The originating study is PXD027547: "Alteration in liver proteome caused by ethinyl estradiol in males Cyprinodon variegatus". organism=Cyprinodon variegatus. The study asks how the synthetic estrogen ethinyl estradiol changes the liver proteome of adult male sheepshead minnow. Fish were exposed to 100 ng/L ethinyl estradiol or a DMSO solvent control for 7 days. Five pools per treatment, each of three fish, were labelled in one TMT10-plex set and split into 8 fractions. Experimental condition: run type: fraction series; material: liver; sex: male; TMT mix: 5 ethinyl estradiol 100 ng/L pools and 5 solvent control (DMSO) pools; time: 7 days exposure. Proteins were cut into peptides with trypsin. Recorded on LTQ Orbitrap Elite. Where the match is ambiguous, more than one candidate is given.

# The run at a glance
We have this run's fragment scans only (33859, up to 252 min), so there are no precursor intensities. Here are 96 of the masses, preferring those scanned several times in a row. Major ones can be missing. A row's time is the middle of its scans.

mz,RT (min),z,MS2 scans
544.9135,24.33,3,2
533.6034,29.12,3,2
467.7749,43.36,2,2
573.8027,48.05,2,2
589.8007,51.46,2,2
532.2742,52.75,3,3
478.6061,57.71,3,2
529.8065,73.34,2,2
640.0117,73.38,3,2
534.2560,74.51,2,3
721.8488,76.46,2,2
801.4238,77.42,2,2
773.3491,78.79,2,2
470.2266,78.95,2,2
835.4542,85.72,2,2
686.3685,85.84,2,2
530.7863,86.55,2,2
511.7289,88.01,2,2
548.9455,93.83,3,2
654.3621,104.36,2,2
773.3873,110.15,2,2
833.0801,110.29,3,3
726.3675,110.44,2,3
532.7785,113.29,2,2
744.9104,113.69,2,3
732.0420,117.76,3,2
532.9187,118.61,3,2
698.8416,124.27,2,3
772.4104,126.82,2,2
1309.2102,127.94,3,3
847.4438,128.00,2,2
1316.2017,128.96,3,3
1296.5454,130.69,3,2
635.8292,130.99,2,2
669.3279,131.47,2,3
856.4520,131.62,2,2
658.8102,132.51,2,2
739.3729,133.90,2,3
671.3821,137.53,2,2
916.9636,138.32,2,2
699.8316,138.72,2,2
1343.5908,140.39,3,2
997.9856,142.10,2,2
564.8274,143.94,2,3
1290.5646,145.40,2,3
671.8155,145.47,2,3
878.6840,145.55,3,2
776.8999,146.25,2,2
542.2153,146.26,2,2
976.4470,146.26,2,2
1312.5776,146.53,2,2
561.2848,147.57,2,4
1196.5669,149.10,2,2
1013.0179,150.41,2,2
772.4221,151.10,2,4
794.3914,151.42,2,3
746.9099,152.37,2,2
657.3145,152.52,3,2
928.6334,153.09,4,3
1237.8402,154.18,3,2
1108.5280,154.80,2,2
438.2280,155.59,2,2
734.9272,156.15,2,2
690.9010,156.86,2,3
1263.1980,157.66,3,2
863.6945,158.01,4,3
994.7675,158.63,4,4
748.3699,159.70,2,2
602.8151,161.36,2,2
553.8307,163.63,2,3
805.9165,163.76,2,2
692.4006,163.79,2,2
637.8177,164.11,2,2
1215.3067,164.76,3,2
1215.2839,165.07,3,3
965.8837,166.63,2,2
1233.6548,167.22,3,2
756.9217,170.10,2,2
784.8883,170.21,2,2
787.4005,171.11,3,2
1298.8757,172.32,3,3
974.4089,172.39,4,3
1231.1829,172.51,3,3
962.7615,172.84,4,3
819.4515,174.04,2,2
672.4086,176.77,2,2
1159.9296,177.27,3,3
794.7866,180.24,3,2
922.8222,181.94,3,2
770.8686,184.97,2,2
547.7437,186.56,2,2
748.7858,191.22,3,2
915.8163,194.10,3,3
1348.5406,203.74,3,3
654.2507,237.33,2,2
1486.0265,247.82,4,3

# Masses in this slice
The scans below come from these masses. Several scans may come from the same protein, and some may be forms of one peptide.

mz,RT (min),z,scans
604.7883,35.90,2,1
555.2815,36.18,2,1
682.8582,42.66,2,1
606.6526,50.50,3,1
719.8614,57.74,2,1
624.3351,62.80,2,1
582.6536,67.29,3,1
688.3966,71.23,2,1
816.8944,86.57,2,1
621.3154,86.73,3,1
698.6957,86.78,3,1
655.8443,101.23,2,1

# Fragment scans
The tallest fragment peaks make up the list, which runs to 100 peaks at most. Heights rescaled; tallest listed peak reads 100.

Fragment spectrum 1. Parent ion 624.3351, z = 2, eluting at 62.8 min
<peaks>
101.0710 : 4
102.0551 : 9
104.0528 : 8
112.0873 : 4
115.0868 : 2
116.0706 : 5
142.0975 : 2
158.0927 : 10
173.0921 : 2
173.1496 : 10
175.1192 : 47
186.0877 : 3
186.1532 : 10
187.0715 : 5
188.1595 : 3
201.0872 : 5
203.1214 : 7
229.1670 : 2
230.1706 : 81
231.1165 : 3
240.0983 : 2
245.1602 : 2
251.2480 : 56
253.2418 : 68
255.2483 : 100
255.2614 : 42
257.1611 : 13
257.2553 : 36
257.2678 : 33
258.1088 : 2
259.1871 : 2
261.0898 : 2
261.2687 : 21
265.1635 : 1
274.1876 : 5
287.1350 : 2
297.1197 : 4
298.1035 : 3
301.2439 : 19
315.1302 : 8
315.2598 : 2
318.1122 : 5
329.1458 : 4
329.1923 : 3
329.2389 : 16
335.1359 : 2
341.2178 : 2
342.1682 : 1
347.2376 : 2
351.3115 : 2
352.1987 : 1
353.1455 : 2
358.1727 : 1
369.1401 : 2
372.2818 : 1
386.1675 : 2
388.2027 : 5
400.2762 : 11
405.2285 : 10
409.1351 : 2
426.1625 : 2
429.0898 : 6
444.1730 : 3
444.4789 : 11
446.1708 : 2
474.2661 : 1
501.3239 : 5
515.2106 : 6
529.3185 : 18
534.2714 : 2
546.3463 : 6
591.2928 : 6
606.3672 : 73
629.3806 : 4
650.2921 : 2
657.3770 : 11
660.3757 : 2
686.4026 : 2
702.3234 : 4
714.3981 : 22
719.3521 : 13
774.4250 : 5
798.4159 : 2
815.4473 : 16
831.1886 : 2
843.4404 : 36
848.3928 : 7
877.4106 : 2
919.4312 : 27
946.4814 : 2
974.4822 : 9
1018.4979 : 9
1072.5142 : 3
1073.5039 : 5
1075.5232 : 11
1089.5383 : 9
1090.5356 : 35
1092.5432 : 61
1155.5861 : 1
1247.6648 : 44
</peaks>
Likeliest peptide: (tmt)-VAEQGEMVR [almost certain]
From: Bifunctional glutamate/proline--tRNA ligase (A0A3Q2GC26)
Explained peaks:
| m/z | ion |
|---|---|
| 101.0710 | immonium Q |
| 102.0551 | immonium E |
| 104.0528 | immonium M |
| 112.0873 | immonium R-NH3 |
| 158.0927 | y1-NH3 |
| 175.1192 | y1 |
| 230.1706 | intact tag |
| 257.1611 | y2-NH3 |
| 274.1876 | y2 |
| 297.1197 | int EQG-H2O |
| 301.2439 | a1 |
| 315.1302 | int EQG |
| 318.1122 | int GEM |
| 329.1458 | int AEQ |
| 329.2389 | b1 |
| 372.2818 | a2 |
| 386.1675 | int AEQG |
| 388.2027 | y3-NH3 |
| 400.2762 | b2 |
| 405.2285 | y3 |
| 444.1730 | int EQGE |
| 446.1708 | int QGEM |
| 501.3239 | a3 |
| 529.3185 | b3 |
| 534.2714 | y4 |
| 591.2928 | y5 |
| 629.3806 | a4 |
| 657.3770 | b4 |
| 686.4026 | a5 |
| 702.3234 | y6-NH3 |
| 714.3981 | b5 |
| 719.3521 | y6 |
| 815.4473 | a6 |
| 843.4404 | b6 |
| 848.3928 | y7 |
| 919.4312 | y8 |
| 946.4814 | a7 |
| 974.4822 | b7 |
| 1247.6648 | precursor |

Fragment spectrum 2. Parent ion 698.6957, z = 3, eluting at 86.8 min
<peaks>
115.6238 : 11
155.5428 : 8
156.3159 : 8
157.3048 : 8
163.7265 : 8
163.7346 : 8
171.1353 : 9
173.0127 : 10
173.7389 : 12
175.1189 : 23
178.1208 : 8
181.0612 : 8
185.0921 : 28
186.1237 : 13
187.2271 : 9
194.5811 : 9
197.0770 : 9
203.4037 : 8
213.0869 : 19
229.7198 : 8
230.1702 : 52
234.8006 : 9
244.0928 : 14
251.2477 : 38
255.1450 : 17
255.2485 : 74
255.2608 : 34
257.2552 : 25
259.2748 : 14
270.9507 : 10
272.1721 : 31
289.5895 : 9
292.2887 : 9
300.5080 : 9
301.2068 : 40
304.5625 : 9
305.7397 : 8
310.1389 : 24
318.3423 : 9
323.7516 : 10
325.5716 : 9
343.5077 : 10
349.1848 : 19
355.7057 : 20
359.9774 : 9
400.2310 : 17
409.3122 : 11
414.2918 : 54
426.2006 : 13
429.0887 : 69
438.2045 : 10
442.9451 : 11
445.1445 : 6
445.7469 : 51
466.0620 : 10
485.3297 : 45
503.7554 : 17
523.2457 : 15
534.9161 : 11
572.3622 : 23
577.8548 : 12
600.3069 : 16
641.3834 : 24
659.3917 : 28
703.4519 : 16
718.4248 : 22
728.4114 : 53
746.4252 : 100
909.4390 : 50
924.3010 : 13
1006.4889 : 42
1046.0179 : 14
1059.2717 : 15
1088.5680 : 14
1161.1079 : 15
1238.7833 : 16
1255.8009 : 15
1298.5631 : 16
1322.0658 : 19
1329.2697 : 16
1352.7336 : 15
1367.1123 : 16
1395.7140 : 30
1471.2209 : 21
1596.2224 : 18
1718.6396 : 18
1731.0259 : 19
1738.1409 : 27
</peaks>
Likeliest peptide: (tmt)-ALASSSVQDPPDPAEQPR [almost certain]
From: von Willebrand factor A domain-containing protein 8 (A0A3Q2E0A9)
Explained peaks:
| m/z | ion |
|---|---|
| 175.1189 | y1 |
| 230.1702 | intact tag |
| 255.1450 | y2-NH3 |
| 272.1721 | y2 |
| 301.2068 | b1 |
| 310.1389 | int DPP |
| 349.1848 | y6++ |
| 400.2310 | y3 |
| 414.2918 | b2 |
| 426.2006 | int PAEQ |
| 485.3297 | b3 |
| 503.7554 | y9++ |
| 572.3622 | b4 |
| 600.3069 | y5 |
| 641.3834 | b5-H2O |
| 659.3917 | b5 |
| 718.4248 | a6 |
| 728.4114 | b6-H2O |
| 746.4252 | b6 |
| 909.4390 | y8 |
| 1006.4889 | y9 |
| 1088.5680 | b9 |

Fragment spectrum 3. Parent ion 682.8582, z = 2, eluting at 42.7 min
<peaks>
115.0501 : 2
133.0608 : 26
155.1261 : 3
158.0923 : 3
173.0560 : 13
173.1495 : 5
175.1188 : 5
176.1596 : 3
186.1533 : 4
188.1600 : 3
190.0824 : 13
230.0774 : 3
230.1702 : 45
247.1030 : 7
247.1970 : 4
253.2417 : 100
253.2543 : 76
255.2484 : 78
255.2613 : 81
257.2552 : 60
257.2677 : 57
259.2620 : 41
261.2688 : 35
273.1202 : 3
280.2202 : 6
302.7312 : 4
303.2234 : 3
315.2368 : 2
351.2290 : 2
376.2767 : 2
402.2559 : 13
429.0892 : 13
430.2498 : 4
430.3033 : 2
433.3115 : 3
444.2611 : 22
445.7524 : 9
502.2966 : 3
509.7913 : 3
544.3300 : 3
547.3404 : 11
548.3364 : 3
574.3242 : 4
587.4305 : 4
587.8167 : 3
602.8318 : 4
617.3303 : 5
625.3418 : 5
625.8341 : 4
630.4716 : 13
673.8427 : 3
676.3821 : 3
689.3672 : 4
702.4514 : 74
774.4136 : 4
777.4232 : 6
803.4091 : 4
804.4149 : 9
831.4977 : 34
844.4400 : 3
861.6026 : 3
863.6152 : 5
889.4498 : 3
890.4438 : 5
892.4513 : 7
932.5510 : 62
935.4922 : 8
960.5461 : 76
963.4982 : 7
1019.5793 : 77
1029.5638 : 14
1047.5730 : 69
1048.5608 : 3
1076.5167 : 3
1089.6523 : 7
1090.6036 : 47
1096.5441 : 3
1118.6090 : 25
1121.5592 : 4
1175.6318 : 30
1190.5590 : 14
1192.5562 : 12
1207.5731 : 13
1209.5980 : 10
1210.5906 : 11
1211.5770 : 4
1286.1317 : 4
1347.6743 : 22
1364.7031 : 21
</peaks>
Likeliest peptide: (tmt)-K(tmt)DEESAGGN [almost certain]
From: NEDD8-conjugating enzyme UBC12 (A0A3Q2CWW1)
Explained peaks:
| m/z | ion |
|---|---|
| 115.0501 | y1-H2O |
| 133.0608 | y1 |
| 173.0560 | y2-NH3 |
| 190.0824 | y2 |
| 230.0774 | y3-NH3 |
| 230.1702 | intact tag |
| 247.1030 | y3 |
| 273.1202 | int SAGG |
| 587.4305 | b1 |
| 702.4514 | b2 |
| 831.4977 | b3 |
| 932.5510 | a4 |
| 960.5461 | b4 |
| 1019.5793 | a5 |
| 1029.5638 | b5-H2O |
| 1047.5730 | b5 |
| 1118.6090 | b6 |
| 1175.6318 | b7 |
| 1364.7031 | precursor |

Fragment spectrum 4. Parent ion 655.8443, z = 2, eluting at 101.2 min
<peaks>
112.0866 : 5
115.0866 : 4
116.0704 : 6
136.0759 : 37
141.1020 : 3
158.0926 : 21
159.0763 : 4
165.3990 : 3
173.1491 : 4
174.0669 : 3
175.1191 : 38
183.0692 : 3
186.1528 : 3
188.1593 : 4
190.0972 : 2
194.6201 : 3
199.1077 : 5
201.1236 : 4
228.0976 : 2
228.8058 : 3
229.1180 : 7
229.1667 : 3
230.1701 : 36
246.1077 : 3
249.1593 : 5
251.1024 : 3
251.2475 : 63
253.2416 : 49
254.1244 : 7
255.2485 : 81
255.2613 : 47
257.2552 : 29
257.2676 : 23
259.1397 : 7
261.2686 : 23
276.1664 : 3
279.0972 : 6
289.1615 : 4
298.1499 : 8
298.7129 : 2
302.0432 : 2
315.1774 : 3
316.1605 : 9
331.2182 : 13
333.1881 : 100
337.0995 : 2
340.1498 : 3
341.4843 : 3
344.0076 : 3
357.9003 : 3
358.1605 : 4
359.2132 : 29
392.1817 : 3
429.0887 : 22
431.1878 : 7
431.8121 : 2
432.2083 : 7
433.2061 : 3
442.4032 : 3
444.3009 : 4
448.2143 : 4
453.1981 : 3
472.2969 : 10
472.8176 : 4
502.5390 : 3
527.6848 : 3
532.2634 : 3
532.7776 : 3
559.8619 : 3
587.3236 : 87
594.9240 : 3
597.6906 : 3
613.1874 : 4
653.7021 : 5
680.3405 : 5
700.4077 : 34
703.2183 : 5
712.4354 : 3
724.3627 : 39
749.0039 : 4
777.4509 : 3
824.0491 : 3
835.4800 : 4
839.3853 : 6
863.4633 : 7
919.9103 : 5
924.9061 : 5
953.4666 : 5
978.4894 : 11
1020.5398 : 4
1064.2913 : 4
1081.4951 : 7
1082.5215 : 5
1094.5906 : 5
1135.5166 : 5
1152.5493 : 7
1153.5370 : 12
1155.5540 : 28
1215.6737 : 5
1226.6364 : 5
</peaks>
Likeliest peptide: (tmt)-ELDLYDGTR [almost certain]
From: von Willebrand factor A domain-containing protein 8 (A0A3Q2E0A9)
Explained peaks:
| m/z | ion |
|---|---|
| 112.0866 | immonium R-NH3 |
| 136.0759 | immonium Y |
| 158.0926 | y1-NH3 |
| 159.0763 | int GT |
| 175.1191 | y1 |
| 201.1236 | int LD-CO |
| 229.1180 | int LD |
| 230.1701 | intact tag |
| 251.1024 | int YD-CO |
| 259.1397 | y2-NH3 |
| 276.1664 | y2 |
| 279.0972 | int YD |
| 315.1774 | y3-H2O |
| 316.1605 | y3-NH3 |
| 331.2182 | a1 |
| 333.1881 | y3 |
| 359.2132 | b1 |
| 392.1817 | int DLY |
| 431.1878 | y4-NH3 |
| 444.3009 | a2 |
| 448.2143 | y4 |
| 472.2969 | b2 |
| 587.3236 | b3 |
| 700.4077 | b4 |
| 724.3627 | y6 |
| 835.4800 | a5 |
| 839.3853 | y7 |
| 863.4633 | b5 |
| 978.4894 | b6 |

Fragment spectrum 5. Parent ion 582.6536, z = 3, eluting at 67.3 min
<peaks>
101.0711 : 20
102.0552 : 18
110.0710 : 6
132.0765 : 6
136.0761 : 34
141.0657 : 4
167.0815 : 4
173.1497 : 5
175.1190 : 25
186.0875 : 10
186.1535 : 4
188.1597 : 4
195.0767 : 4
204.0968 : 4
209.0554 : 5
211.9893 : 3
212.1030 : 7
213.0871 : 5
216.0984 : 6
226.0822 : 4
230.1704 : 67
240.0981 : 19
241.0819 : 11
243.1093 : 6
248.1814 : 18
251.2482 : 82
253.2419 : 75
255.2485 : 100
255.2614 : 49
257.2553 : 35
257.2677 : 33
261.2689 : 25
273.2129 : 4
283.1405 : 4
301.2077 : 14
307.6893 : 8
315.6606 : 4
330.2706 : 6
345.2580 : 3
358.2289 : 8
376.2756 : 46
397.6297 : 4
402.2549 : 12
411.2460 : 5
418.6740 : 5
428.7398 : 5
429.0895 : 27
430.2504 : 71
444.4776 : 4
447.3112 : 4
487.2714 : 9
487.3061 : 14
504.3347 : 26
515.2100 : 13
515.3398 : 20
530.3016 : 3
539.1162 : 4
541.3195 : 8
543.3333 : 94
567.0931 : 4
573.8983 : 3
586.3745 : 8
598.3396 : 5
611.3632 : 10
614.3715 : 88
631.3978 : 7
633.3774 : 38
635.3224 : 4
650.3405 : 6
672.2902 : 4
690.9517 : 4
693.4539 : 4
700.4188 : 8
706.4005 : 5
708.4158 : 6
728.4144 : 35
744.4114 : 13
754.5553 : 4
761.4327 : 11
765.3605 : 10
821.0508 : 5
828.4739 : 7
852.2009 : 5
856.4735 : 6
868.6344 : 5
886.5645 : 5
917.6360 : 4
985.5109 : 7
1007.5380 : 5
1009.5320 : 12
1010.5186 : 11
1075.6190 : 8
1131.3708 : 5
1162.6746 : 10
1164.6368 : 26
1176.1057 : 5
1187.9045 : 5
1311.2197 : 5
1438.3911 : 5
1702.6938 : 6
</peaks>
Likeliest peptide: (tmt)-AELANQEQEQK(tmt) [almost certain]
From: Tubulin folding cofactor B (A0A3Q2CFH8)
Explained peaks:
| m/z | ion |
|---|---|
| 101.0711 | immonium Q |
| 102.0552 | immonium E |
| 230.1704 | intact tag |
| 273.2129 | a1 |
| 301.2077 | b1 |
| 376.2756 | y1 |
| 402.2549 | a2 |
| 430.2504 | b2 |
| 487.3061 | y2-NH3 |
| 504.3347 | y2 |
| 515.2100 | int QEQE |
| 515.3398 | a3 |
| 543.3333 | b3 |
| 586.3745 | a4 |
| 614.3715 | b4 |
| 633.3774 | y3 |
| 650.3405 | y9-NH3++ |
| 700.4188 | a5 |
| 728.4144 | b5 |
| 744.4114 | y4-NH3 |
| 761.4327 | y4 |
| 828.4739 | a6 |
| 856.4735 | b6 |
| 985.5109 | b7 |

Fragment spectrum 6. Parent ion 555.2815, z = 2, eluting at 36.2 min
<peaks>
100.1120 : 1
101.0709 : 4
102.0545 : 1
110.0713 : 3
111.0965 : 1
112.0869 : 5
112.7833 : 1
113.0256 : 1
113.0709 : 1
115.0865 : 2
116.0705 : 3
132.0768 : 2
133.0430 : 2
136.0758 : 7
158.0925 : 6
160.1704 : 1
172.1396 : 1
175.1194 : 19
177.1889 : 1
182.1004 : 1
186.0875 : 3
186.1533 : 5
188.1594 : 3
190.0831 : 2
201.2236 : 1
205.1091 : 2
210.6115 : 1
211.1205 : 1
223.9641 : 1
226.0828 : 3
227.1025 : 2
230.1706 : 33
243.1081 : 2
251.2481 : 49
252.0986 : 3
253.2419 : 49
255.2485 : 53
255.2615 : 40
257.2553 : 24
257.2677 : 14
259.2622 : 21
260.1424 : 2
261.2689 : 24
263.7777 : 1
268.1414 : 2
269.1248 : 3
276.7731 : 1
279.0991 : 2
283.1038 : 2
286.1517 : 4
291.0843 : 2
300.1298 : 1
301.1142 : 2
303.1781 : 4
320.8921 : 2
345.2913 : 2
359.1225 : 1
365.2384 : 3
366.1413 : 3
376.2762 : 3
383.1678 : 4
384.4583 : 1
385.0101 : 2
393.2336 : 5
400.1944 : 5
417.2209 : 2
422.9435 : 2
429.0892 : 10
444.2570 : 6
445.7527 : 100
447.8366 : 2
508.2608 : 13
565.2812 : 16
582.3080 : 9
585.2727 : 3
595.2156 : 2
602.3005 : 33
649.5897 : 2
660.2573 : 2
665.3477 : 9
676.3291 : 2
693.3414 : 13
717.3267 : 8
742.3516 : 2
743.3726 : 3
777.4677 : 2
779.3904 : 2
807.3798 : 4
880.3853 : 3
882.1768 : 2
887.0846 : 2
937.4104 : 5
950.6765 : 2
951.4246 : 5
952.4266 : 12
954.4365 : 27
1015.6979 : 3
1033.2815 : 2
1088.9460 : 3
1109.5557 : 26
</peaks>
Likeliest peptide: (tmt)-YDGQNQR [almost certain]
From: Mammalian ependymin-related protein 1 (A0A3Q2CS84)
Explained peaks:
| m/z | ion |
|---|---|
| 101.0709 | immonium Q |
| 112.0869 | immonium R-NH3 |
| 136.0758 | immonium Y |
| 158.0925 | y1-NH3 |
| 175.1194 | y1 |
| 230.1706 | intact tag |
| 286.1517 | y2-NH3 |
| 303.1781 | y2 |
| 365.2384 | a1 |
| 393.2336 | b1 |
| 400.1944 | y3-NH3 |
| 417.2209 | y3 |
| 508.2608 | b2 |
| 565.2812 | b3 |
| 585.2727 | y5-NH3 |
| 602.3005 | y5 |
| 665.3477 | a4 |
| 693.3414 | b4 |
| 717.3267 | y6 |
| 779.3904 | a5 |
| 807.3798 | b5 |
| 1109.5557 | precursor |

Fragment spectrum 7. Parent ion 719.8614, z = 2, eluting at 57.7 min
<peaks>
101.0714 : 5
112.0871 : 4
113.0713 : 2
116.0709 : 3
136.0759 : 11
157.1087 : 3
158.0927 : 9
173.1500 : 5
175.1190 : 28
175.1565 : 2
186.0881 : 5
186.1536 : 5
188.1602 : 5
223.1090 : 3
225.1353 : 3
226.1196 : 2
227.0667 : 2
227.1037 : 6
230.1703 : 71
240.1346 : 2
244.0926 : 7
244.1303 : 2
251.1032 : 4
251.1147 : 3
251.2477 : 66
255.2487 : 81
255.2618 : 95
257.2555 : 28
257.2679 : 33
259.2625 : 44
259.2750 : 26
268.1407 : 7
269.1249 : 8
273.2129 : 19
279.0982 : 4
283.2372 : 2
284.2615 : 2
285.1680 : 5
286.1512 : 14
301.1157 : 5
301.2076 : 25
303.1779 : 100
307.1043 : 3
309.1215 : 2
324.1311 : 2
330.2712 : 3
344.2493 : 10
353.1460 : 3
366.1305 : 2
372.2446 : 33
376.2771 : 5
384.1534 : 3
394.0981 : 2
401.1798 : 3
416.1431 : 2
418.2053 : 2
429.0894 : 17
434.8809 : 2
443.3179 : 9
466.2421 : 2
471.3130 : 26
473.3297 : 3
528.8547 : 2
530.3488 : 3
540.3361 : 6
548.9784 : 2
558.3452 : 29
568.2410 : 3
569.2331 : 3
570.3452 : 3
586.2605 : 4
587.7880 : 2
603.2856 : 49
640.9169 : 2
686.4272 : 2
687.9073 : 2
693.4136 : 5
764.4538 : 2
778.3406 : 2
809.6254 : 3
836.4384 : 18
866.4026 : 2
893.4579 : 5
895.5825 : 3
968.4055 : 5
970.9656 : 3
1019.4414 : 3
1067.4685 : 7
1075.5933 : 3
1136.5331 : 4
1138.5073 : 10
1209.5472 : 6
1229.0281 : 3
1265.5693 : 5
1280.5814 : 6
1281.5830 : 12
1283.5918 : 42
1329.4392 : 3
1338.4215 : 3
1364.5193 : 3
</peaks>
Compared with scan 6, this peptide measures about 329.16 Da heavier. Recurring here: that scan's y1 and y2. Moved by the same mass: that scan's b5 to 1136.5331 (b9 here).
Likeliest peptide: (tmt)-AAVSYDGQN(deam)QR [almost certain]
From: Mammalian ependymin-related protein 1 (A0A3Q2CS84)
Explained peaks:
| m/z | ion |
|---|---|
| 101.0714 | immonium Q |
| 112.0871 | immonium R-NH3 |
| 136.0759 | immonium Y |
| 157.1087 | y1-H2O |
| 158.0927 | y1-NH3 |
| 175.1190 | y1 |
| 230.1703 | intact tag |
| 273.2129 | a1 |
| 285.1680 | y2-H2O |
| 286.1512 | y2-NH3 |
| 301.1157 | int DGQ |
| 301.2076 | b1 |
| 303.1779 | y2 |
| 344.2493 | a2 |
| 366.1305 | int SYD |
| 372.2446 | b2 |
| 401.1798 | y3-NH3 |
| 416.1431 | int DGQN(deam) |
| 418.2053 | y3 |
| 443.3179 | a3 |
| 471.3130 | b3 |
| 530.3488 | a4 |
| 540.3361 | b4-H2O |
| 558.3452 | b4 |
| 586.2605 | y5-NH3 |
| 603.2856 | y5 |
| 836.4384 | b6 |
| 893.4579 | b7 |
| 968.4055 | y8 |
| 1067.4685 | y9 |
| 1136.5331 | b9 |
| 1138.5073 | y10 |

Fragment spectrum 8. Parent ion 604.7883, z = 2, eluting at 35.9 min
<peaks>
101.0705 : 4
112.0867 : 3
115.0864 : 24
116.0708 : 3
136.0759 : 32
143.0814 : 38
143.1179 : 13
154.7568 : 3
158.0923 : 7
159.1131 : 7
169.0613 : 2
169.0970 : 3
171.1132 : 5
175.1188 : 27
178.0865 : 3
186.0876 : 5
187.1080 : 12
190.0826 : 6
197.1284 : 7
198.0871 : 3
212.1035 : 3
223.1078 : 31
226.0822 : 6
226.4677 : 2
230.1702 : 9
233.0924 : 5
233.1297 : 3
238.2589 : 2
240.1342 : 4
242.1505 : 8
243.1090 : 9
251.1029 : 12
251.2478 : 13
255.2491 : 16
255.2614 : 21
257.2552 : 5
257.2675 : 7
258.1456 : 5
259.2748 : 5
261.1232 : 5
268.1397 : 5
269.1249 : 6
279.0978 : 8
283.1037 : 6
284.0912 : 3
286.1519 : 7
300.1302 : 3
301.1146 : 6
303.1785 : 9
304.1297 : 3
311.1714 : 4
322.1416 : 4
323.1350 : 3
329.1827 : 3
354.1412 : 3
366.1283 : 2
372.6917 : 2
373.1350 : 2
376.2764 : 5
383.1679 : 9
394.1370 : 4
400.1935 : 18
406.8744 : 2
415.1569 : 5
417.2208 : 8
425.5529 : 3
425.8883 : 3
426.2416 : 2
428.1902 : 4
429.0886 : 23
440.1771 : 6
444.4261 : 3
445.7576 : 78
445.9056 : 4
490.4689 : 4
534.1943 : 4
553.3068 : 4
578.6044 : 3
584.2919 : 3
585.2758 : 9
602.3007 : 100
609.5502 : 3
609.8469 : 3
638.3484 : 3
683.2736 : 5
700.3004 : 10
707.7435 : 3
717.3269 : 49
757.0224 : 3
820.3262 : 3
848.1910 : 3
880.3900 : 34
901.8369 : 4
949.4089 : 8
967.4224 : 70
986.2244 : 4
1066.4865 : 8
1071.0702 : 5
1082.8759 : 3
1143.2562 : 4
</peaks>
Compared with scan 6, this peptide measures about 99.01 Da heavier. Shared peaks include that scan's y1, y2, y3, y5 and y6.
Likeliest peptide: AAVSYDGQNQR [almost certain]
From: Mammalian ependymin-related protein 1 (A0A3Q2CS84)
Explained peaks:
| m/z | ion |
|---|---|
| 101.0705 | immonium Q |
| 112.0867 | immonium R-NH3 |
| 115.0864 | a2 |
| 136.0759 | immonium Y |
| 143.0814 | b2 |
| 143.1179 | int AV-CO |
| 158.0923 | y1-NH3 |
| 159.1131 | int VS-CO |
| 169.0970 | int VS-H2O |
| 171.1132 | int AV |
| 175.1188 | y1 |
| 186.0876 | int GQ |
| 187.1080 | int VS |
| 223.1078 | int SY-CO |
| 233.0924 | int SY-H2O |
| 240.1342 | int AVS-H2O |
| 242.1505 | b3 |
| 243.1090 | int QN |
| 251.1029 | int SY |
| 258.1456 | int AVS |
| 279.0978 | int YD |
| 286.1519 | y2-NH3 |
| 300.1302 | int GQN |
| 301.1146 | int DGQ |
| 303.1785 | y2 |
| 311.1714 | b4-H2O |
| 329.1827 | b4 |
| 366.1283 | int SYD |
| 400.1935 | y3-NH3 |
| 415.1569 | int DGQN |
| 417.2208 | y3 |
| 428.1902 | int GQNQ |
| 585.2758 | y5-NH3 |
| 602.3007 | y5 |
| 700.3004 | y6-NH3 |
| 717.3269 | y6 |
| 880.3900 | y7 |
| 949.4089 | y8-H2O |
| 967.4224 | y8 |
| 1066.4865 | y9 |

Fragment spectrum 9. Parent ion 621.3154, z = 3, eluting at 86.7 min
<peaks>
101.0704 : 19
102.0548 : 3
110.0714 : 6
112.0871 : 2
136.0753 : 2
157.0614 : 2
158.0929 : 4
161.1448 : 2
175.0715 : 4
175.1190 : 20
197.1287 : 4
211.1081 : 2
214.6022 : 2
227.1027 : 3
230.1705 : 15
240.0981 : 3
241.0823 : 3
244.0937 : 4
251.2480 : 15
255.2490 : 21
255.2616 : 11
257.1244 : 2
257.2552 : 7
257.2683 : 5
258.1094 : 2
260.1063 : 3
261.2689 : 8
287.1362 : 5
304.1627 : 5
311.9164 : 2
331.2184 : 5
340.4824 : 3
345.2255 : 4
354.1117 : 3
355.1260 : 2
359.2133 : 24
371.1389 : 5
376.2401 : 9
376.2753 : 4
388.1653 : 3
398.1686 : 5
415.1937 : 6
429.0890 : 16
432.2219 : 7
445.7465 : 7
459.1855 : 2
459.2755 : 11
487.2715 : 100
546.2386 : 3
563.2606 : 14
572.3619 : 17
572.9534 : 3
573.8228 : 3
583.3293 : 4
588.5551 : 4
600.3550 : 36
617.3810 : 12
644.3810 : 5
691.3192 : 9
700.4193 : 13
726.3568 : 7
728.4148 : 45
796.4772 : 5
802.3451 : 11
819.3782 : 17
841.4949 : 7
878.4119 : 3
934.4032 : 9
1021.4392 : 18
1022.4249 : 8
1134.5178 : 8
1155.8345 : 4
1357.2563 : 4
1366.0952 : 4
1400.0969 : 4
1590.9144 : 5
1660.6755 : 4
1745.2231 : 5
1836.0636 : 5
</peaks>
Likeliest peptide: (tmt)-EQLQLSDQQMQER [almost certain]
From: von Willebrand factor A domain-containing protein 8 (A0A3Q2E0A9)
Explained peaks:
| m/z | ion |
|---|---|
| 101.0704 | immonium Q |
| 102.0548 | immonium E |
| 112.0871 | immonium R-NH3 |
| 158.0929 | y1-NH3 |
| 175.1190 | y1 |
| 230.1705 | intact tag |
| 240.0981 | int QE-H2O |
| 244.0937 | int DQ |
| 257.1244 | int QQ |
| 258.1094 | int QE |
| 260.1063 | int QM |
| 287.1362 | y2-NH3 |
| 304.1627 | y2 |
| 331.2184 | a1 |
| 359.2133 | b1 |
| 388.1653 | int QQM |
| 415.1937 | y3-NH3 |
| 432.2219 | y3 |
| 459.1855 | int SDQQ |
| 459.2755 | a2 |
| 487.2715 | b2 |
| 546.2386 | y4-NH3 |
| 563.2606 | y4 |
| 572.3619 | a3 |
| 583.3293 | b3-NH3 |
| 600.3550 | b3 |
| 691.3192 | y5 |
| 700.4193 | a4 |
| 728.4148 | b4 |
| 802.3451 | y6-NH3 |
| 819.3782 | y6 |
| 841.4949 | b5 |
| 934.4032 | y7 |
| 1021.4392 | y8 |
| 1134.5178 | y9 |

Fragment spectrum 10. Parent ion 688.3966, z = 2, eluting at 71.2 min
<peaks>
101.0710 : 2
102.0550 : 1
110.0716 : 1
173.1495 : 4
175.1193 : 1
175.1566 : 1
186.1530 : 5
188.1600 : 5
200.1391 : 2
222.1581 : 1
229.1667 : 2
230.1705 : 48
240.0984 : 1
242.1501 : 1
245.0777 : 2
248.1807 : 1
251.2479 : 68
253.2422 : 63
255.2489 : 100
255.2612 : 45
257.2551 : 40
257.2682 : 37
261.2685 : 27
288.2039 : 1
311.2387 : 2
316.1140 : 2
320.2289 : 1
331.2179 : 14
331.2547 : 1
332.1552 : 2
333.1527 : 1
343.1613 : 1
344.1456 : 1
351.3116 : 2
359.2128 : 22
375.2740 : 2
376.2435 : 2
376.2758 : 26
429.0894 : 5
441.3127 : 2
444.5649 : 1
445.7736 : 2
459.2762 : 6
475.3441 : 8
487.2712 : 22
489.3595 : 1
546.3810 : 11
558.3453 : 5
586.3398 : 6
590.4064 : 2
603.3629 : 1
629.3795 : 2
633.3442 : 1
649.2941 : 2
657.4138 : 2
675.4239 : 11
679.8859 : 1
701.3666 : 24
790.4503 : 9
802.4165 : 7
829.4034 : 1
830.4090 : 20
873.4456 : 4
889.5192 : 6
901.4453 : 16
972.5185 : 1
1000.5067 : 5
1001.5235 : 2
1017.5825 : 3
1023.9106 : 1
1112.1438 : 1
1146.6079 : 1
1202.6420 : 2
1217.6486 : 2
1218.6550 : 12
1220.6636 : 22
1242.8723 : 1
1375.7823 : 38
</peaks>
Likeliest peptide: (tmt)-EQVDEAVK(tmt) [almost certain]
From: Bifunctional glutamate/proline--tRNA ligase (A0A3Q2GC26)
Explained peaks:
| m/z | ion |
|---|---|
| 101.0710 | immonium Q |
| 102.0550 | immonium E |
| 230.1705 | intact tag |
| 316.1140 | int DEA |
| 331.2179 | a1 |
| 343.1613 | int QVD |
| 344.1456 | int VDE |
| 359.2128 | b1 |
| 376.2758 | y1 |
| 459.2762 | a2 |
| 475.3441 | y2 |
| 487.2712 | b2 |
| 546.3810 | y3 |
| 558.3453 | a3 |
| 586.3398 | b3 |
| 657.4138 | y4-H2O |
| 675.4239 | y4 |
| 679.8859 | precursor-NH3++ |
| 701.3666 | b4 |
| 790.4503 | y5 |
| 802.4165 | a5 |
| 830.4090 | b5 |
| 873.4456 | a6 |
| 889.5192 | y6 |
| 901.4453 | b6 |
| 972.5185 | a7 |
| 1000.5067 | b7 |
| 1017.5825 | y7 |
| 1375.7823 | precursor |

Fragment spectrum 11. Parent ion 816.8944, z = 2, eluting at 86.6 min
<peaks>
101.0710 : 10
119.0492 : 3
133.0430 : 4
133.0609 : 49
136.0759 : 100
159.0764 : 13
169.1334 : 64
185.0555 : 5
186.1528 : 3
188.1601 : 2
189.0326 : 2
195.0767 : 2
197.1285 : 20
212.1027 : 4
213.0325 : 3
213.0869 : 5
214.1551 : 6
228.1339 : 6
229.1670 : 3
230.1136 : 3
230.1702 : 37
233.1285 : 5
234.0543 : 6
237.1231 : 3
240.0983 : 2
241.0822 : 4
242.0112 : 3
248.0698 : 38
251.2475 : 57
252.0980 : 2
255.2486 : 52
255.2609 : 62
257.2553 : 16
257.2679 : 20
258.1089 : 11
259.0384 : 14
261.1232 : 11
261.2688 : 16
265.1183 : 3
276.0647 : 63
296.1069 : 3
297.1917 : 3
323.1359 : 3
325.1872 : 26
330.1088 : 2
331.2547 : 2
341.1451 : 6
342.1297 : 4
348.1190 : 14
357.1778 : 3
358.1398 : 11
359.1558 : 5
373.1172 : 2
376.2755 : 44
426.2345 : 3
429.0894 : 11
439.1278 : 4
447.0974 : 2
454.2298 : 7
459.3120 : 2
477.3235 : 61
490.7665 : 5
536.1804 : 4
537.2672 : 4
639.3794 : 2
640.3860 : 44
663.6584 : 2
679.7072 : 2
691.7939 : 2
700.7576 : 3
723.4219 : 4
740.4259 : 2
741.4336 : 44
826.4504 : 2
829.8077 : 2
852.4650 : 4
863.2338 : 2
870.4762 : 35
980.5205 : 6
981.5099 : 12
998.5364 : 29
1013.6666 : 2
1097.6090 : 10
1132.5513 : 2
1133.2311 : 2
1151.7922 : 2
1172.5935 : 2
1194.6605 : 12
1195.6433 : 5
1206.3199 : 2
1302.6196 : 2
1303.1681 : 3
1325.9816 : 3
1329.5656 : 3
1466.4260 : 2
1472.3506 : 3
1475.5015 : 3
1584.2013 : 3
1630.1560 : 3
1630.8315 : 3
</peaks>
Likeliest peptide: DC(cam)YPVQETYTK(tmt) [almost certain]
From: Mammalian ependymin-related protein 1 (A0A3Q2CS84)
Explained peaks:
| m/z | ion |
|---|---|
| 101.0710 | immonium Q |
| 133.0430 | immonium C(cam) |
| 136.0759 | immonium Y |
| 169.1334 | int PV-CO |
| 197.1285 | int PV |
| 228.1339 | int VQ |
| 230.1136 | int QE-CO |
| 230.1702 | intact tag |
| 233.1285 | int YP-CO |
| 237.1231 | int TY-CO |
| 240.0983 | int QE-H2O |
| 248.0698 | a2 |
| 258.1089 | int QE |
| 261.1232 | int YP |
| 265.1183 | int TY |
| 276.0647 | b2 |
| 325.1872 | int PVQ |
| 341.1451 | int QET-H2O |
| 357.1778 | int VQE |
| 359.1558 | int QET |
| 376.2755 | y1 |
| 439.1278 | b3 |
| 454.2298 | int PVQE |
| 459.3120 | y2-H2O |
| 477.3235 | y2 |
| 490.7665 | y6-H2O++ |
| 536.1804 | b4 |
| 640.3860 | y3 |
| 723.4219 | y4-H2O |
| 741.4336 | y4 |
| 852.4650 | y5-H2O |
| 870.4762 | y5 |
| 980.5205 | y6-H2O |
| 981.5099 | y6-NH3 |
| 998.5364 | y6 |
| 1097.6090 | y7 |
| 1194.6605 | y8 |

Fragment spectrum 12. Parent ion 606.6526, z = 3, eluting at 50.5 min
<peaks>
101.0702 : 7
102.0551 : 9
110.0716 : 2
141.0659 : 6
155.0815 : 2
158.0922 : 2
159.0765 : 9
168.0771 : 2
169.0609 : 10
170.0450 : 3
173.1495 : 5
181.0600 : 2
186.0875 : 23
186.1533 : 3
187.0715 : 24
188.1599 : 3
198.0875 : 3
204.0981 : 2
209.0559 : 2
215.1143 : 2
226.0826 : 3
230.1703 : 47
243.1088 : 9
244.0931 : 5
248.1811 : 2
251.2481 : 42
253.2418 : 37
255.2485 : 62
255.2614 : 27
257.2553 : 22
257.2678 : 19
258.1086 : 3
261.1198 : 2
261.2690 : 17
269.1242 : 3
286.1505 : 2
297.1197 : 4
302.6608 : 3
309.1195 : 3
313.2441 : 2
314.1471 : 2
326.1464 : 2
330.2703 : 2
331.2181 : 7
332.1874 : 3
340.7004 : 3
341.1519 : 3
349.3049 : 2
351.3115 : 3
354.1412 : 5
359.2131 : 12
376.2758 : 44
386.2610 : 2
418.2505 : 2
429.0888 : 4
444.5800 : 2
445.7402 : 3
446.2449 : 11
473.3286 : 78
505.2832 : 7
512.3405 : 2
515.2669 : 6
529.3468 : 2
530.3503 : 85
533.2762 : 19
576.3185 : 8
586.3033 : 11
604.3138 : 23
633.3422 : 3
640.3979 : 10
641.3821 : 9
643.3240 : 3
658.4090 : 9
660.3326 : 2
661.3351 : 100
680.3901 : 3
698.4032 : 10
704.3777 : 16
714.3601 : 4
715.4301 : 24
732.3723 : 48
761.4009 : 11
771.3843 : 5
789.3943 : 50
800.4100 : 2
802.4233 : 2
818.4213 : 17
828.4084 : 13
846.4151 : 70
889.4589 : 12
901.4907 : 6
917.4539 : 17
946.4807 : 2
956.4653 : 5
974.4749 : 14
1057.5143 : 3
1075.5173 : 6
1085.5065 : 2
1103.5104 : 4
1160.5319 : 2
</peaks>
Likeliest peptide: (tmt)-ESSAGAGGAGEGQGPK(tmt) [almost certain]
From: Bifunctional glutamate/proline--tRNA ligase (A0A3Q2GC26)
Explained peaks:
| m/z | ion |
|---|---|
| 101.0702 | immonium Q |
| 102.0551 | immonium E |
| 141.0659 | int SA-H2O |
| 155.0815 | int GP |
| 158.0922 | int GQ-CO |
| 159.0765 | int SA |
| 169.0609 | int GE-H2O |
| 186.0875 | int GQ |
| 187.0715 | int GE |
| 226.0826 | int GEG-H2O |
| 230.1703 | intact tag |
| 243.1088 | int GQG |
| 244.0931 | int GEG |
| 258.1086 | int AGE |
| 331.2181 | a1 |
| 359.2131 | b1 |
| 376.2758 | y1 |
| 418.2505 | a2 |
| 446.2449 | b2 |
| 473.3286 | y2 |
| 505.2832 | a3 |
| 512.3405 | y3-H2O |
| 515.2669 | b3-H2O |
| 530.3503 | y3 |
| 533.2762 | b3 |
| 576.3185 | a4 |
| 586.3033 | b4-H2O |
| 604.3138 | b4 |
| 633.3422 | a5 |
| 640.3979 | y4-H2O |
| 641.3821 | y4-NH3 |
| 643.3240 | b5-H2O |
| 658.4090 | y4 |
| 661.3351 | b5 |
| 698.4032 | y5-NH3 |
| 704.3777 | a6 |
| 714.3601 | b6-H2O |
| 715.4301 | y5 |
| 732.3723 | b6 |
| 761.4009 | a7 |
| 771.3843 | b7-H2O |
| 789.3943 | b7 |
| 818.4213 | a8 |
| 828.4084 | b8-H2O |
| 846.4151 | b8 |
| 889.4589 | a9 |
| 901.4907 | y7 |
| 917.4539 | b9 |
| 946.4807 | a10 |
| 956.4653 | b10-H2O |
| 974.4749 | b10 |
| 1075.5173 | a11 |
| 1085.5065 | b11-H2O |
| 1103.5104 | b11 |
| 1160.5319 | b12 |

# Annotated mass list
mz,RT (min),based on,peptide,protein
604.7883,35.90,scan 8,AAVSYDGQNQR,Mammalian ependymin-related protein 1 (A0A3Q2CS84)
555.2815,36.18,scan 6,(tmt)-YDGQNQR,Mammalian ependymin-related protein 1 (A0A3Q2CS84)
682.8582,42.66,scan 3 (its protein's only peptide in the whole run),(tmt)-K(tmt)DEESAGGN,NEDD8-conjugating enzyme UBC12 (A0A3Q2CWW1) (rests on one peptide)
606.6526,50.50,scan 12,(tmt)-ESSAGAGGAGEGQGPK(tmt),Bifunctional glutamate/proline--tRNA ligase (A0A3Q2GC26)
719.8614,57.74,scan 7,(tmt)-AAVSYDGQN(deam)QR,Mammalian ependymin-related protein 1 (A0A3Q2CS84)
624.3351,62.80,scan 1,(tmt)-VAEQGEMVR,Bifunctional glutamate/proline--tRNA ligase (A0A3Q2GC26)
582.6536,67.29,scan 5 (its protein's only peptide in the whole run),(tmt)-AELANQEQEQK(tmt),Tubulin folding cofactor B (A0A3Q2CFH8) (rests on one peptide)
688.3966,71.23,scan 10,(tmt)-EQVDEAVK(tmt),Bifunctional glutamate/proline--tRNA ligase (A0A3Q2GC26)
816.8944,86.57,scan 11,DC(cam)YPVQETYTK(tmt),Mammalian ependymin-related protein 1 (A0A3Q2CS84)
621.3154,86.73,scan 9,(tmt)-EQLQLSDQQMQER,von Willebrand factor A domain-containing protein 8 (A0A3Q2E0A9)
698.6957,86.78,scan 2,(tmt)-ALASSSVQDPPDPAEQPR,von Willebrand factor A domain-containing protein 8 (A0A3Q2E0A9)
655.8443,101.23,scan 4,(tmt)-ELDLYDGTR,von Willebrand factor A domain-containing protein 8 (A0A3Q2E0A9)

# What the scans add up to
- Scans 1, 10 and 12: 3 peptides of Bifunctional glutamate/proline--tRNA ligase (A0A3Q2GC26). These scans cover residues 878-886, 970-977 and 1048-1063 of its 1566 residues.
- Scans 2, 4 and 9: 3 peptides of von Willebrand factor A domain-containing protein 8 (A0A3Q2E0A9). These scans cover residues 456-464, 476-488 and 628-645 of its 1751 residues.
- Scans 6, 7, 8 and 11: 3 peptides of Mammalian ependymin-related protein 1 (A0A3Q2CS84). These scans cover residues 54-64 and 160-170 of its 212 residues.